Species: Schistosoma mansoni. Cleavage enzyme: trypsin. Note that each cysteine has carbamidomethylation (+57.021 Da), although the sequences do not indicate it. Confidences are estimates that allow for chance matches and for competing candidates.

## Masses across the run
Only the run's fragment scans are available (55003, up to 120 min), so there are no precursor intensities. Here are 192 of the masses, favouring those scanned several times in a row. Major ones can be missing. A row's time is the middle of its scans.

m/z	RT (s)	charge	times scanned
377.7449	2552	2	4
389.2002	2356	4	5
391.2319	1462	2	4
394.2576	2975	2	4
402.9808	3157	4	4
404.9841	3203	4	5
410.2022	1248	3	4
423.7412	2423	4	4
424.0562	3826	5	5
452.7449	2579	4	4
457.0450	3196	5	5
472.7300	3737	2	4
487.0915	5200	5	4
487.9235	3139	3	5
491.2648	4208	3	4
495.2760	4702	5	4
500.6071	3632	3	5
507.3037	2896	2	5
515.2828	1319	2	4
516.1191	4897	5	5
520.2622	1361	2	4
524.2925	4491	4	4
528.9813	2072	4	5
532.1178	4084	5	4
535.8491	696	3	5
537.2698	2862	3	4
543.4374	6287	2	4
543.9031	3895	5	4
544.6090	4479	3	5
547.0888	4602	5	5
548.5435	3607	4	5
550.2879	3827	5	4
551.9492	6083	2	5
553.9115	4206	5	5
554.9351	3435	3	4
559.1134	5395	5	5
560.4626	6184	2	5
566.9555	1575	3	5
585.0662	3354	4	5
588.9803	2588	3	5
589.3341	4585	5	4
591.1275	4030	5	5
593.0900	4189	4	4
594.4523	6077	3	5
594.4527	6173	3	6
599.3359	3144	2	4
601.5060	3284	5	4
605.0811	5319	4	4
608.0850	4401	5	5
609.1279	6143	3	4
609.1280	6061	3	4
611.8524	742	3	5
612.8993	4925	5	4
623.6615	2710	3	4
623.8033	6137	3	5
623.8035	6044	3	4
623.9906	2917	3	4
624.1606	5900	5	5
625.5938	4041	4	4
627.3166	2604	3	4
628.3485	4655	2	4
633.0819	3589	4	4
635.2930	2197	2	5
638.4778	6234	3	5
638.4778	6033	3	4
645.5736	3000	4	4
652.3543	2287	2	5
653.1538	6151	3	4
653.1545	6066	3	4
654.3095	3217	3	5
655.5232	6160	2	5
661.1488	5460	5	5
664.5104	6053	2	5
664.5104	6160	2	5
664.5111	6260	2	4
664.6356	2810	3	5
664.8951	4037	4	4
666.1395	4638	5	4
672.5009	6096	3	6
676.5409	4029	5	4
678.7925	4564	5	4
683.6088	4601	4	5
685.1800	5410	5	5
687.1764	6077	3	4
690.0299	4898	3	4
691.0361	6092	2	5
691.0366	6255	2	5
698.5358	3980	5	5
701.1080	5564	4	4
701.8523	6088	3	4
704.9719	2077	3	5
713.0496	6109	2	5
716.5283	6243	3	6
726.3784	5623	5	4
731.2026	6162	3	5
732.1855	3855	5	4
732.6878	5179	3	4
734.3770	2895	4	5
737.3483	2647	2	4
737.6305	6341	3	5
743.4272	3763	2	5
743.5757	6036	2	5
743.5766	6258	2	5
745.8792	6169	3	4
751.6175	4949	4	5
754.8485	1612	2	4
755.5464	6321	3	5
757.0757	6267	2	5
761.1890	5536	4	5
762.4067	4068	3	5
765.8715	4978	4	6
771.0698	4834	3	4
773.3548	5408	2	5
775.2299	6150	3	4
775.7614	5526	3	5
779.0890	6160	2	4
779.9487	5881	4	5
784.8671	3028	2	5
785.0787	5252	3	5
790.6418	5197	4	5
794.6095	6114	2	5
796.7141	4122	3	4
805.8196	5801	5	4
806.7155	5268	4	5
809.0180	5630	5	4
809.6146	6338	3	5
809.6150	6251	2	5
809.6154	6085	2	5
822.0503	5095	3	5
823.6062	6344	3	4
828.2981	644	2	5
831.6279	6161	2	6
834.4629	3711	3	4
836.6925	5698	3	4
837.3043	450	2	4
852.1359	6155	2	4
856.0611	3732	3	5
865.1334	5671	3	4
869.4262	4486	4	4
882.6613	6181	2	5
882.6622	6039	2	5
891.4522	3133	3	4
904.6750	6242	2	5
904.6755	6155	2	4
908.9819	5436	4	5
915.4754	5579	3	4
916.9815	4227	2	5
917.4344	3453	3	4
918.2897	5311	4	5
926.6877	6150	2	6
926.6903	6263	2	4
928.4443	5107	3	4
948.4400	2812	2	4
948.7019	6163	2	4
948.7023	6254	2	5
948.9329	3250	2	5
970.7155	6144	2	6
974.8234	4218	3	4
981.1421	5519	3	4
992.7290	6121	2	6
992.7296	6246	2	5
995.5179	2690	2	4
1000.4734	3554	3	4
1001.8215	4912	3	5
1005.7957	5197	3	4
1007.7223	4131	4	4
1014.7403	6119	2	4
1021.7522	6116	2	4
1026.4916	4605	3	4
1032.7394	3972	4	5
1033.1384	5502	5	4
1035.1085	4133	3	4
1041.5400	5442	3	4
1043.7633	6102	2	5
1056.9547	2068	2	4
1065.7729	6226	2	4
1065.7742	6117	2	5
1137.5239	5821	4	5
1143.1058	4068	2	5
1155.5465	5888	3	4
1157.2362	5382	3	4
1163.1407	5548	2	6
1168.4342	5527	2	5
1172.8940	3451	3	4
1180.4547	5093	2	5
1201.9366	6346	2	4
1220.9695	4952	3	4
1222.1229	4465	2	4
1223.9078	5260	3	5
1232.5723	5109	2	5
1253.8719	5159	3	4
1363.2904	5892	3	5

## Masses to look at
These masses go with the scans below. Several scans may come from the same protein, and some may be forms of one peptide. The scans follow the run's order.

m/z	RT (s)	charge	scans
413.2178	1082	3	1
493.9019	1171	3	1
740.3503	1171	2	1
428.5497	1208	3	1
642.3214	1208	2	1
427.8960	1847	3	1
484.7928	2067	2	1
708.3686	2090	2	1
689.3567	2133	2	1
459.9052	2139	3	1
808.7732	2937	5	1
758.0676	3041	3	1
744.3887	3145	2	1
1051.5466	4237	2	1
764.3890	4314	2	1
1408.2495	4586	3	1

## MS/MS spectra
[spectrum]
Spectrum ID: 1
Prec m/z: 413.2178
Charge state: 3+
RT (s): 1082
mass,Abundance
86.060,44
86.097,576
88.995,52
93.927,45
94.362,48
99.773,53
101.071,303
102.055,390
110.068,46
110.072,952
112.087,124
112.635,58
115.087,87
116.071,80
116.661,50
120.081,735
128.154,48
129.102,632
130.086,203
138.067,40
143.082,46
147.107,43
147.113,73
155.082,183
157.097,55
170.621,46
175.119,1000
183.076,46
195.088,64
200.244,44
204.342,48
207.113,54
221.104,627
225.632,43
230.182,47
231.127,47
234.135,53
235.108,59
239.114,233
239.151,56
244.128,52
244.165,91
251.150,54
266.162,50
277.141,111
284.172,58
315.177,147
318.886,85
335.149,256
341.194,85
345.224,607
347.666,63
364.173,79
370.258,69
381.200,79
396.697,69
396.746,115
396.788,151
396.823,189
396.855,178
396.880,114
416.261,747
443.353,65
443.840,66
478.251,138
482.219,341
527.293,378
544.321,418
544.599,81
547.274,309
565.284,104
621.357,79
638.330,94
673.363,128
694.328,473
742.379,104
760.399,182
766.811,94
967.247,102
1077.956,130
Leading candidate: HRSPSEQAGLR - 0.99
Ion assignments: {"86.10": "L/I immonium", "101.07": "Q immonium", "102.06": "E immonium", "110.07": "H immonium", "112.09": "R-NH3 immonium", "175.12": "y1", "277.14": "b2-NH3", "341.19": "RSP internal", "345.22": "y3", "347.67": "b6++", "364.17": "b3-NH3", "381.20": "b3", "416.26": "y4", "478.25": "b4", "527.29": "y5-NH3", "544.32": "y5", "547.27": "b5-H2O", "565.28": "b5", "673.36": "y6", "694.33": "b6", "742.38": "y7-H2O", "760.40": "y7"}

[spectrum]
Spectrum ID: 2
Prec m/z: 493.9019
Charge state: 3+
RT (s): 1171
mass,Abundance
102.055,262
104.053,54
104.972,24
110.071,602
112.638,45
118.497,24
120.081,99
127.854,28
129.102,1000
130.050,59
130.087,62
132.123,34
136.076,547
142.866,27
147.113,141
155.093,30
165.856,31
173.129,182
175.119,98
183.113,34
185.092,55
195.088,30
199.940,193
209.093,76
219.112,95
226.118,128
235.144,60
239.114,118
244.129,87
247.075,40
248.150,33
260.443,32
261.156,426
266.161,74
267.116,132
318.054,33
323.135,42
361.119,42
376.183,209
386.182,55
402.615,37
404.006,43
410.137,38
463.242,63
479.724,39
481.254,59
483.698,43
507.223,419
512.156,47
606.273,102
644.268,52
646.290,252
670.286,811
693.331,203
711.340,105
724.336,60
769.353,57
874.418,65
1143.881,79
Leading candidate: HKNTETVYMDNK - 0.99
Ion assignments: {"102.06": "E immonium", "104.05": "M immonium", "110.07": "H immonium", "129.10": "y1-H2O", "130.09": "y1-NH3", "136.08": "Y immonium", "147.11": "y1", "244.13": "y2-NH3", "247.08": "MD internal", "248.15": "b2-H2O", "261.16": "y2", "266.16": "b2", "361.12": "MDN internal", "376.18": "y3", "410.14": "YMD internal", "463.24": "b4-H2O", "481.25": "b4", "507.22": "y4", "670.29": "y5", "693.33": "b6-H2O", "711.34": "b6", "769.35": "y6"}

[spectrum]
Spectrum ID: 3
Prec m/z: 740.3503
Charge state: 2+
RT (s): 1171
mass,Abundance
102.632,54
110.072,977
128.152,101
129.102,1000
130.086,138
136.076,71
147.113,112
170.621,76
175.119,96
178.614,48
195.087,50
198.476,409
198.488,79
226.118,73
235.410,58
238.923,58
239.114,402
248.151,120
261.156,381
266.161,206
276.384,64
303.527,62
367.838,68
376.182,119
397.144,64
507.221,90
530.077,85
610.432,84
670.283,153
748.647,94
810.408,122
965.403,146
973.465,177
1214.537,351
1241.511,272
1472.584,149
The same neutral mass as scan 2, at another charge and at about the same time. Shared peaks include that scan's b2, y1, y2, y3, y4 and y5.
Leading candidate: HKNTETVYMDNK - 0.99
Ion assignments: {"110.07": "H immonium", "129.10": "y1-H2O", "130.09": "y1-NH3", "136.08": "Y immonium", "147.11": "y1", "248.15": "b2-H2O", "261.16": "y2", "266.16": "b2", "376.18": "y3", "507.22": "y4", "670.28": "y5", "810.41": "b7", "973.47": "b8", "1214.54": "y10"}

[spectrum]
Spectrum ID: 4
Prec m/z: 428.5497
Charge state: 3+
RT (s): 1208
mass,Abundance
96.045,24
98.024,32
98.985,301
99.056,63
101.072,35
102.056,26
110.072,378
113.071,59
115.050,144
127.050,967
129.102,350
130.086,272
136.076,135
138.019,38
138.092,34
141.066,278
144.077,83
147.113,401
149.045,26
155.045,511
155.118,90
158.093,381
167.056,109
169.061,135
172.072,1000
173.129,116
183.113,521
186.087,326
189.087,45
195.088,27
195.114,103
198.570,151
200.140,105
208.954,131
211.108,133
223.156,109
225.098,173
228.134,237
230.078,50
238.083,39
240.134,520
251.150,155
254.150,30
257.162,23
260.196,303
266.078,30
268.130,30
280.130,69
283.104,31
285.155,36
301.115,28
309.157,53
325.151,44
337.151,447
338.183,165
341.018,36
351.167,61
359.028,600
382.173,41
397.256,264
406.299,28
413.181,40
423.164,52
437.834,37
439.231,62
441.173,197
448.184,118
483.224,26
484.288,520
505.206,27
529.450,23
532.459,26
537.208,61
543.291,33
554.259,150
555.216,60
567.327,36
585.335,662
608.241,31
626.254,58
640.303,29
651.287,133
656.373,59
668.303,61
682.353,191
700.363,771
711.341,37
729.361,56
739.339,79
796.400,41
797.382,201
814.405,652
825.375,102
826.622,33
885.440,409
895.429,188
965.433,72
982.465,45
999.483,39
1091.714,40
Leading candidate: GNLNANDTSHIK - 0.99
Ion assignments: {"110.07": "H immonium", "129.10": "y1-H2O", "130.09": "y1-NH3", "144.08": "a2", "147.11": "y1", "155.05": "b2-NH3", "158.09": "NA-CO internal", "172.07": "b2", "186.09": "NA internal", "189.09": "TS internal", "200.14": "NL-CO internal", "223.16": "HI-CO internal", "225.10": "SH internal", "228.13": "NL internal", "230.08": "ND internal", "251.15": "HI internal", "257.16": "a3", "260.20": "y2", "268.13": "b3-NH3", "285.16": "b3", "301.12": "AND internal", "338.18": "SHI internal", "382.17": "b4-NH3", "397.26": "y3", "439.23": "TSHI internal", "441.17": "DTSH internal", "484.29": "y4", "567.33": "y5-H2O", "585.34": "y5", "682.35": "y6-H2O", "700.36": "y6", "796.40": "y7-H2O", "797.38": "y7-NH3", "814.41": "y7", "885.44": "y8", "982.47": "y9-NH3", "999.48": "y9"}

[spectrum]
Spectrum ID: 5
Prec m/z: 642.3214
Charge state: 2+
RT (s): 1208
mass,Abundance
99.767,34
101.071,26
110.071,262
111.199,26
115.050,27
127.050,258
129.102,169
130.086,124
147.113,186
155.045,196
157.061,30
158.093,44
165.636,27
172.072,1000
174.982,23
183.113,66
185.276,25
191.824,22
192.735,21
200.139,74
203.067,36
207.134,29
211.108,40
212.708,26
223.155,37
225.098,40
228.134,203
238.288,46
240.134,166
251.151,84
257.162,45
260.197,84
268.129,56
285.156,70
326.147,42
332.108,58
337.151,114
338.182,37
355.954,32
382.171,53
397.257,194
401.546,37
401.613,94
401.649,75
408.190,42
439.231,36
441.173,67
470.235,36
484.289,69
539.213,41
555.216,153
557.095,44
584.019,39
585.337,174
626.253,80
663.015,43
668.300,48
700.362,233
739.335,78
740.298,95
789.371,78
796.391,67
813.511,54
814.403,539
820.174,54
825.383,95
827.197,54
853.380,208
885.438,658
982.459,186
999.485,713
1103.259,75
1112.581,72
The same neutral mass as scan 4, in a different charge state and at about the same time. Recurring here: that scan's y2, y3, y4, y5, y6, y7, y8 and y9.
Leading candidate: GNLNANDTSHIK - 0.99
Ion assignments: {"110.07": "H immonium", "129.10": "y1-H2O", "130.09": "y1-NH3", "147.11": "y1", "155.05": "b2-NH3", "172.07": "b2", "200.14": "NL-CO internal", "223.16": "HI-CO internal", "225.10": "SH internal", "228.13": "NL internal", "251.15": "HI internal", "257.16": "a3", "260.20": "y2", "268.13": "b3-NH3", "285.16": "b3", "326.15": "TSH internal", "338.18": "SHI internal", "382.17": "b4-NH3", "397.26": "y3", "439.23": "TSHI internal", "441.17": "DTSH internal", "470.24": "b5", "484.29": "y4", "585.34": "y5", "700.36": "y6", "796.39": "y7-H2O", "814.40": "y7", "885.44": "y8", "982.46": "y9-NH3", "999.49": "y9", "1112.58": "y10"}

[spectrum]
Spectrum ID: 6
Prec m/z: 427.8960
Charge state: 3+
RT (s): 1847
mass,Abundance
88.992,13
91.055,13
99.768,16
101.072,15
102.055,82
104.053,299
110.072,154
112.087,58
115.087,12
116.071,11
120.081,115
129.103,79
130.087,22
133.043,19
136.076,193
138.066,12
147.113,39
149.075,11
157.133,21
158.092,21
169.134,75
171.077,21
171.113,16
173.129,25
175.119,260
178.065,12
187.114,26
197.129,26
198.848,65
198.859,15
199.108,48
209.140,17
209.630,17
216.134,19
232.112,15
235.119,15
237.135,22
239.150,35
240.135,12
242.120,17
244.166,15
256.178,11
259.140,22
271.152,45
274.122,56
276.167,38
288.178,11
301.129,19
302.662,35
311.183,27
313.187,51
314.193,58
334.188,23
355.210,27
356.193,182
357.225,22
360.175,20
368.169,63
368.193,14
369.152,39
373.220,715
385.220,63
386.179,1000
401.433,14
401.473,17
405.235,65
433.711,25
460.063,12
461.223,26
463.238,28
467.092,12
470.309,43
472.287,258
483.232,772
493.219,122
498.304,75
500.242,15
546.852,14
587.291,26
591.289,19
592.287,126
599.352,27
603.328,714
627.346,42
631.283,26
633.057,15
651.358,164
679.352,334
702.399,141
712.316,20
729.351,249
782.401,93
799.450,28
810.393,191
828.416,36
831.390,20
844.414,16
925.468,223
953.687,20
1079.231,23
Leading candidate: RNDPPVMVPTR - 0.99
Ion assignments: {"104.05": "M immonium", "112.09": "R-NH3 immonium", "158.09": "y1-NH3", "169.13": "PV-CO internal", "171.11": "PT-CO internal", "175.12": "y1", "187.11": "y3++", "197.13": "PV internal", "199.11": "PT internal", "242.12": "b4++", "259.14": "y2-NH3", "271.15": "b2", "276.17": "y2", "355.21": "y3-H2O", "356.19": "y3-NH3", "368.17": "b3-H2O", "369.15": "b3-NH3", "373.22": "y3", "386.18": "b3", "472.29": "y4", "483.23": "b4", "603.33": "y5", "651.36": "a6", "679.35": "b6", "702.40": "y6", "782.40": "a7", "799.45": "y7", "810.39": "b7"}

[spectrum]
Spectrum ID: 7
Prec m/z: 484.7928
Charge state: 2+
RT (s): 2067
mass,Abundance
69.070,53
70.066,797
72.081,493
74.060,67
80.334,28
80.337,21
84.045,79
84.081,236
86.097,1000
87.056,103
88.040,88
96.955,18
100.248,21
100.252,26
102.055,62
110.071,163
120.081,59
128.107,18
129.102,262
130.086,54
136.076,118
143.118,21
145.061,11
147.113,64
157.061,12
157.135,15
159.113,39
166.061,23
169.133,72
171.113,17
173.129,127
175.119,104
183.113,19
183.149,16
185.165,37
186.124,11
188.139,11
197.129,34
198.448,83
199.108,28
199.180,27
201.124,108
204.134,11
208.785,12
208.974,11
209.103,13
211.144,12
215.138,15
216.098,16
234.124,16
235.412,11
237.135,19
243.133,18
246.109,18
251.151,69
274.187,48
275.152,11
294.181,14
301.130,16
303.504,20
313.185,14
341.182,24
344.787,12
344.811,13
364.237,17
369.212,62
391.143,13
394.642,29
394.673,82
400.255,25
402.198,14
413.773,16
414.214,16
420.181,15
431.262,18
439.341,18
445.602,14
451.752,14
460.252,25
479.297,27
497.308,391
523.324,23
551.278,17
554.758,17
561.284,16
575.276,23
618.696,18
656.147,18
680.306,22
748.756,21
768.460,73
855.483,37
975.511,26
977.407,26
Leading candidate: ISGTLPPVGK - 0.99
Ion assignments: {"70.07": "P immonium", "72.08": "V immonium", "74.06": "T immonium", "84.08": "K-NH3 immonium", "86.10": "L/I immonium", "129.10": "y1-H2O", "130.09": "y1-NH3", "145.06": "SG internal", "147.11": "y1", "169.13": "PV-CO internal", "173.13": "a2", "183.11": "b2-H2O", "183.15": "LP-CO internal", "186.12": "y2-H2O", "197.13": "PV internal", "201.12": "b2", "204.13": "y2", "211.14": "LP internal", "215.14": "TL internal", "246.11": "SGT internal", "294.18": "PPV internal", "341.18": "b4-H2O", "369.21": "GTLP internal", "400.26": "y4", "497.31": "y5", "768.46": "y8"}

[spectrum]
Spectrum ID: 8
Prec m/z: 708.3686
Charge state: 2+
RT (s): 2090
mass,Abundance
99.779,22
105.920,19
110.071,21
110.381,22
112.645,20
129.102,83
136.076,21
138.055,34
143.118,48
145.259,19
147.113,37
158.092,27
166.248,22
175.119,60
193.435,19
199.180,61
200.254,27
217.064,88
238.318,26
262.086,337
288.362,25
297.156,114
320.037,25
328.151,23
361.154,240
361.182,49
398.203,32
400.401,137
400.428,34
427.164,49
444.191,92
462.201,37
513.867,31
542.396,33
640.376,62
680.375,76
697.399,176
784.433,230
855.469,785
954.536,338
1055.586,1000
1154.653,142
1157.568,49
Leading candidate: M[Oxidation]NVTVASGPGPTIR - 0.99
Ion assignments: {"158.09": "y1-NH3", "175.12": "y1", "262.09": "b2", "297.16": "b3-CH4SO", "361.15": "b3", "398.20": "b4-CH4SO", "444.19": "b4-H2O", "462.20": "b4", "640.38": "y6", "680.38": "y7-NH3", "697.40": "y7", "784.43": "y8", "855.47": "y9", "954.54": "y10", "1055.59": "y11", "1154.65": "y12"}

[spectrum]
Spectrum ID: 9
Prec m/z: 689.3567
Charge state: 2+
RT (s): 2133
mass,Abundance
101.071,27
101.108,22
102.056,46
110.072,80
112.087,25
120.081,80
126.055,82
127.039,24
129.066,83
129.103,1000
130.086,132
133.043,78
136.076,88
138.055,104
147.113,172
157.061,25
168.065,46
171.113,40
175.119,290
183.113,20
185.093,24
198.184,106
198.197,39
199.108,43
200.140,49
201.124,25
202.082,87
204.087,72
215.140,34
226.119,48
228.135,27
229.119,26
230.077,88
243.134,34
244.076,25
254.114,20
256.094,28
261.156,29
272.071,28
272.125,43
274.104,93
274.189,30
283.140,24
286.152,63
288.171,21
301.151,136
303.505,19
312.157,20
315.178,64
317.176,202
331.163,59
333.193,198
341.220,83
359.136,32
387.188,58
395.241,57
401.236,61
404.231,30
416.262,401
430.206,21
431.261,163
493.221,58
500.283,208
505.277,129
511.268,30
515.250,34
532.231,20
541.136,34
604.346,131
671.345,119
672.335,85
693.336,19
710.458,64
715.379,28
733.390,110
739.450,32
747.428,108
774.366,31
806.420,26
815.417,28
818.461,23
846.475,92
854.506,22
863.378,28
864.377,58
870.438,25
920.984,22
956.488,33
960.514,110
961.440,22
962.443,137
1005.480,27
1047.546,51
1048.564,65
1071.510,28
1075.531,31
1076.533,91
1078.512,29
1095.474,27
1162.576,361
Leading candidate: SKDSNLEVTAWK - 0.99
Ion assignments: {"101.11": "K immonium", "102.06": "E immonium", "129.10": "y1-H2O", "130.09": "y1-NH3", "147.11": "y1", "199.11": "b2-NH3", "331.16": "b3", "333.19": "y2", "404.23": "y3", "505.28": "y4", "532.23": "b5", "604.35": "y5", "715.38": "y6-H2O", "733.39": "y6", "774.37": "b7", "846.48": "y7", "960.51": "y8", "1047.55": "y9", "1162.58": "y10"}

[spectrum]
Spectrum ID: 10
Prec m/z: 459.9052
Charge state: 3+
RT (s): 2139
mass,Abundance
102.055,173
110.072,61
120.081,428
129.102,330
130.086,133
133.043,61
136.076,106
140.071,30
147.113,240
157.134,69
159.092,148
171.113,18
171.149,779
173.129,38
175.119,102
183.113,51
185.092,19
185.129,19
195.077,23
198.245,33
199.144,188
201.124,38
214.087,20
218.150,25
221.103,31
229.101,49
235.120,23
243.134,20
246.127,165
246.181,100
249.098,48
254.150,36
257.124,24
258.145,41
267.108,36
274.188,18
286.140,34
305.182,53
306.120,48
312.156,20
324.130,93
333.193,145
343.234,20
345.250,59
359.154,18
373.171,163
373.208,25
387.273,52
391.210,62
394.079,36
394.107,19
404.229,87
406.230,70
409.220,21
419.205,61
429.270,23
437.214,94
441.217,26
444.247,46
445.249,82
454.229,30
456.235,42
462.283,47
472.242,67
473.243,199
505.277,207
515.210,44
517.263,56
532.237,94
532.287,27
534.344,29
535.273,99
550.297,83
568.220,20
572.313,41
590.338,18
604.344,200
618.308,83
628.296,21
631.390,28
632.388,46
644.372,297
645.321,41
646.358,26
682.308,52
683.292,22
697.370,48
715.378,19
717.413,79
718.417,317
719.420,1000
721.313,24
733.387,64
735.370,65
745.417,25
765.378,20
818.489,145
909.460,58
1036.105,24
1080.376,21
Same neutral mass as scan 9, in a different charge state and at about the same time. Recurring here: scan 9's b5, y1, y2, y3, y4, y5 and y6.
Leading candidate: SKDSNLEVTAWK - 0.99
Ion assignments: {"102.06": "E immonium", "129.10": "y1-H2O", "130.09": "y1-NH3", "147.11": "y1", "159.09": "W immonium", "333.19": "y2", "404.23": "y3", "454.23": "parent-NH3+++", "505.28": "y4", "515.21": "b5-NH3", "532.24": "b5", "604.34": "y5", "628.30": "b6-NH3", "645.32": "b6", "715.38": "y6-H2O", "733.39": "y6"}
Further peaks fit a co-eluting peptide: EHGLIFM[Oxidation]ETSAK [z=3] - y2 218.15, b2 267.11, y3 305.18, b3 324.13, y4 406.23, b4 437.21, y5 535.27, b5 550.30, y6 682.31, b6 697.37

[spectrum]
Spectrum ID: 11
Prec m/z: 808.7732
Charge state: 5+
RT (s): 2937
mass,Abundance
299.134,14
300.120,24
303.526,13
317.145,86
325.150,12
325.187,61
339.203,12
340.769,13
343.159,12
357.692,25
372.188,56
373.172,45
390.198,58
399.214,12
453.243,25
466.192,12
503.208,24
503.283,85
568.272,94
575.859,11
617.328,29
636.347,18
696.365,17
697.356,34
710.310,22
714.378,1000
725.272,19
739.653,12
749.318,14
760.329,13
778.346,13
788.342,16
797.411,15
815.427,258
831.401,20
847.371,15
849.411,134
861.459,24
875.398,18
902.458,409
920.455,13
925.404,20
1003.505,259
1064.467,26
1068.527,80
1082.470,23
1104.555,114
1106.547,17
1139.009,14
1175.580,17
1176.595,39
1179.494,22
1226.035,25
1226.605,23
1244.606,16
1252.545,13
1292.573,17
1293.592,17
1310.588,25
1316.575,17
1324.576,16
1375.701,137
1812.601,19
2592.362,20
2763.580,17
Leading candidate: SQTDAGDLHHGSYSVLDDEDHIGSQLSATTSTPNLQDK - 0.90
Ion assignments: {"299.13": "b3-H2O", "300.12": "b3-NH3", "317.15": "b3", "325.19": "PNL internal", "357.69": "y6++", "372.19": "y3-H2O", "373.17": "y3-NH3", "390.20": "y3", "399.21": "y7-H2O++", "453.24": "PNLQ internal", "503.21": "b5", "503.28": "y4", "568.27": "PNLQD internal", "617.33": "y5", "696.37": "y6-H2O", "697.36": "y6-NH3", "714.38": "y6", "778.35": "b15++", "788.34": "b8", "797.41": "y7-H2O", "815.43": "y7", "902.46": "y8", "925.40": "b9", "1003.51": "y9", "1104.56": "y10", "1175.58": "y11", "1244.61": "y12-H2O", "1375.70": "y13"}

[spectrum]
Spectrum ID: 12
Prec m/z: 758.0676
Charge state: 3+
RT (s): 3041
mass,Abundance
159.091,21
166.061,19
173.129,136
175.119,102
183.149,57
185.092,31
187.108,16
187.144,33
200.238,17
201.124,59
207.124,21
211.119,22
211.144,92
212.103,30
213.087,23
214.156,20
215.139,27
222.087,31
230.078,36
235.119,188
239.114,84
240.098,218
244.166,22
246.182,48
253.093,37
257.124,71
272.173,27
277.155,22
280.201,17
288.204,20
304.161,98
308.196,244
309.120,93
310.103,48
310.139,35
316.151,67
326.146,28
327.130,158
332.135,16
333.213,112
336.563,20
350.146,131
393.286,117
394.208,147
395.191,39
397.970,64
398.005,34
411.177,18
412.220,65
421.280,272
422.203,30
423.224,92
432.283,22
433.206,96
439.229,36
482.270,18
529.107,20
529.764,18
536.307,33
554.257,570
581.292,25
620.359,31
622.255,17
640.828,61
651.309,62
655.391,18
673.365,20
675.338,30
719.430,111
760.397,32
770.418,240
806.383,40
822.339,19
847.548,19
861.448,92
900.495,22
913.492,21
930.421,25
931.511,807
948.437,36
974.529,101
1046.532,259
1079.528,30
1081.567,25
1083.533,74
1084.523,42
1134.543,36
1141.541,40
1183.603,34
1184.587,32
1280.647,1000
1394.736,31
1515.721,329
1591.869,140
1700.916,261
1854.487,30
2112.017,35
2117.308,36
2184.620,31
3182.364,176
Leading candidate: QQSIDPPIIPHDPDVTSVSVK - 0.99
Ion assignments: {"173.13": "SI-CO internal", "183.15": "PI-CO internal", "185.09": "DP-CO internal", "187.11": "SV internal", "201.12": "SI internal", "207.12": "PH-CO internal", "211.14": "PI internal", "213.09": "DP internal", "235.12": "PH internal", "239.11": "b2-H2O", "240.10": "b2-NH3", "246.18": "y2", "253.09": "HD internal", "257.12": "b2", "308.20": "PPI internal", "310.14": "DPP internal", "316.15": "SID internal", "326.15": "b3-H2O", "327.13": "b3-NH3", "333.21": "y3", "350.15": "PHD internal", "421.28": "PPII internal", "423.22": "IDPP internal", "432.28": "y4", "439.23": "b4-H2O", "554.26": "b5-H2O", "620.36": "y6", "640.83": "y12++", "651.31": "b6-H2O", "655.39": "PPIIPH internal", "673.37": "PIIPHD internal", "719.43": "y7", "861.45": "b8-H2O", "913.49": "y9-H2O", "931.51": "y9", "974.53": "b9-H2O", "1046.53": "y10", "1183.60": "y11", "1280.65": "y12", "1700.92": "y16"}

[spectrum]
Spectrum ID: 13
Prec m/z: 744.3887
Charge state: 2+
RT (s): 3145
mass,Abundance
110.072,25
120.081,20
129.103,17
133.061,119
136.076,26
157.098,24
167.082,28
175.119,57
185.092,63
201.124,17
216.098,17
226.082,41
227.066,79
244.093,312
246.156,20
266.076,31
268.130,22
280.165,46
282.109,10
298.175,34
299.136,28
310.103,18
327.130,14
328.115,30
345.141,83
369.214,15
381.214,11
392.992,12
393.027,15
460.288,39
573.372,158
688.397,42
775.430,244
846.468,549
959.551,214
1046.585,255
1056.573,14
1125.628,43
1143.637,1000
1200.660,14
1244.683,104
Leading candidate: DQTPSIASDITIAR - 0.99
Ion assignments: {"157.10": "PS-CO internal", "167.08": "PS-H2O internal", "175.12": "y1", "185.09": "PS internal", "201.12": "SI internal", "216.10": "a2", "226.08": "b2-H2O", "227.07": "b2-NH3", "244.09": "b2", "246.16": "y2", "280.17": "PSI-H2O internal", "298.18": "PSI internal", "327.13": "b3-H2O", "328.12": "b3-NH3", "345.14": "b3", "369.21": "PSIA internal", "460.29": "y4", "573.37": "y5", "688.40": "y6", "775.43": "y7", "846.47": "y8", "959.55": "y9", "1046.59": "y10", "1125.63": "y11-H2O", "1143.64": "y11", "1244.68": "y12"}

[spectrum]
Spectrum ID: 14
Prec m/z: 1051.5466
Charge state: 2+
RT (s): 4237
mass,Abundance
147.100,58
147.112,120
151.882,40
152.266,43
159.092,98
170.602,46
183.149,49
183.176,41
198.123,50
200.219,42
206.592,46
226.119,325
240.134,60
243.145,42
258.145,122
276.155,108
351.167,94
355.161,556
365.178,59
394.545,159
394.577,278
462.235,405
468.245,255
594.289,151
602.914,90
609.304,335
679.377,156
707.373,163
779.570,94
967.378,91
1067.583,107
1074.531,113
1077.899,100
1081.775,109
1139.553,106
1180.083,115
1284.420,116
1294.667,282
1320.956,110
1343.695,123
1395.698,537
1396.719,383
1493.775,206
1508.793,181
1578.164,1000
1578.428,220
Leading candidate: [Gln->pyro-Glu]-QKPQEITTTELQLFWEK - 0.99
Ion assignments: {"147.11": "y1", "159.09": "W immonium", "240.13": "b2", "258.15": "y2-H2O", "276.16": "y2", "355.16": "PQE internal", "462.24": "y3", "468.25": "PQEI internal", "594.29": "b5", "609.30": "y4", "679.38": "a6", "707.37": "b6", "1139.55": "b10", "1294.67": "y10", "1493.78": "b13", "1508.79": "y12"}

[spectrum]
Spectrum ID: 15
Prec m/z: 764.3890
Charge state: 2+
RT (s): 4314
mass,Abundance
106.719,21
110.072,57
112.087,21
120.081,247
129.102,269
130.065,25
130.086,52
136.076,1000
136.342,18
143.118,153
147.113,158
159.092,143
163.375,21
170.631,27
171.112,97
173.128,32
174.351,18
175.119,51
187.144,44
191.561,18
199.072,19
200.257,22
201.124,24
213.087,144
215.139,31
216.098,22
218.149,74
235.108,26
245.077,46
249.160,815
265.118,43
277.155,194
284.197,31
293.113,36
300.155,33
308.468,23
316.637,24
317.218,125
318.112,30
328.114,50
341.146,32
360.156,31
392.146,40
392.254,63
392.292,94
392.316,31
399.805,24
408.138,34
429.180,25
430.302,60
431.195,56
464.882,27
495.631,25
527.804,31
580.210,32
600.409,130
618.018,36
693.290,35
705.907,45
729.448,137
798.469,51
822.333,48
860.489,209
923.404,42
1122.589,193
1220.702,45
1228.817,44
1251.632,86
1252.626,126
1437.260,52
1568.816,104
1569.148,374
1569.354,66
Leading candidate: LYEDFMEGLIVAK - 0.99
Ion assignments: {"120.08": "F immonium", "129.10": "y1-H2O", "130.09": "y1-NH3", "136.08": "Y immonium", "143.12": "GL-CO internal", "147.11": "y1", "171.11": "GL internal", "201.12": "y2-NH3", "218.15": "y2", "245.08": "ED internal", "249.16": "a2", "265.12": "YE-CO internal", "277.16": "b2", "284.20": "GLI internal", "293.11": "YE internal", "300.16": "EGL internal", "317.22": "y3", "318.11": "MEG internal", "392.15": "EDF internal", "408.14": "YED internal", "430.30": "y4", "431.20": "MEGL internal", "600.41": "y6", "729.45": "y7", "860.49": "y8", "1122.59": "y10", "1251.63": "y11", "1252.63": "y11 isotope"}

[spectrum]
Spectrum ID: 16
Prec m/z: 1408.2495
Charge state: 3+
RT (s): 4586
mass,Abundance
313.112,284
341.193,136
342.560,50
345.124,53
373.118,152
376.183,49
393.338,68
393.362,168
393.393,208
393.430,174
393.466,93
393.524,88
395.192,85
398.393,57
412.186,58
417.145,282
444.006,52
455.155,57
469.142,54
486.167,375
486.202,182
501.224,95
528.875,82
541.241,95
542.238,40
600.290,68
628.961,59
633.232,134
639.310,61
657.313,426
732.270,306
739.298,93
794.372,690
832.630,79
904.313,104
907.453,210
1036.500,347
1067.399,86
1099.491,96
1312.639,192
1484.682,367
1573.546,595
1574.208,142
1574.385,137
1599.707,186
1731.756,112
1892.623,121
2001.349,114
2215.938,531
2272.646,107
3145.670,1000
Leading candidate: [Acetyl]-MNESFDDQDTEFTYEIPDCLMDGDYIEIHGVCHGK - 0.90
Ion assignments: {"341.19": "y3", "373.12": "PDC internal", "412.19": "FTY internal", "417.15": "b3", "486.17": "b4-H2O", "486.20": "IPDC internal", "501.22": "y4", "600.29": "y5", "633.23": "b5-H2O", "657.31": "y6", "732.27": "PDCLMD internal", "794.37": "y7", "907.45": "y8", "1036.50": "y9", "1099.49": "y19-H2O++", "1312.64": "y11", "1484.68": "y13", "1599.71": "y14", "2215.94": "y19"}

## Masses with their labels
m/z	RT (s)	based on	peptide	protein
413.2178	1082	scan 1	HRSPSEQAGLR	PDZ domain-containing protein (A0A3Q0KKX8)
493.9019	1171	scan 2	HKNTETVYMDNK	PDZ domain-containing protein (A0A3Q0KKX8)
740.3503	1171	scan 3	HKNTETVYMDNK	PDZ domain-containing protein (A0A3Q0KKX8)
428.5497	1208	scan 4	GNLNANDTSHIK	Galectin domain-containing protein (A0A3Q0KNB5)
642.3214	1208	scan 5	GNLNANDTSHIK	Galectin domain-containing protein (A0A3Q0KNB5)
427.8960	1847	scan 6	RNDPPVMVPTR	Galectin domain-containing protein (A0A3Q0KNB5)
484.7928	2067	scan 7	ISGTLPPVGK	Galectin domain-containing protein (A0A3Q0KNB5)
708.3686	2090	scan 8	M[Oxidation]NVTVASGPGPTIR	PDZ domain-containing protein (A0A3Q0KKX8)
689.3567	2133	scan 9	SKDSNLEVTAWK	Galectin domain-containing protein (A0A3Q0KNB5)
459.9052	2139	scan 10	SKDSNLEVTAWK	Galectin domain-containing protein (A0A3Q0KNB5)
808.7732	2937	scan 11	SQTDAGDLHHGSYSVLDDEDHIGSQLSATTSTPNLQDK	Galectin domain-containing protein (A0A3Q0KNB5)
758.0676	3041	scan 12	QQSIDPPIIPHDPDVTSVSVK	PDZ domain-containing protein (A0A3Q0KKX8)
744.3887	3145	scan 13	DQTPSIASDITIAR	Galectin domain-containing protein (A0A3Q0KNB5)
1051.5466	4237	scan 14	[Gln->pyro-Glu]-QKPQEITTTELQLFWEK	PDZ domain-containing protein (A0A3Q0KKX8)
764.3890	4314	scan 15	LYEDFMEGLIVAK	PDZ domain-containing protein (A0A3Q0KKX8)
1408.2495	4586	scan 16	[Acetyl]-MNESFDDQDTEFTYEIPDCLMDGDYIEIHGVCHGK	Galectin domain-containing protein (A0A3Q0KNB5)

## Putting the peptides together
- Scans 1, 2, 3, 8, 12, 14 and 15: 6 peptides of PDZ domain-containing protein (A0A3Q0KKX8). These scans cover residues 20-32, 35-45, 87-98, 104-120, 192-212 and 418-431 of its 570 residues.
- Scans 4, 5, 6, 7, 9, 10, 11, 13 and 16: 7 peptides of Galectin domain-containing protein (A0A3Q0KNB5). These scans cover residues 1-35, 190-200, 212-223, 265-274, 284-295, 323-360 and 423-436 of its 1156 residues.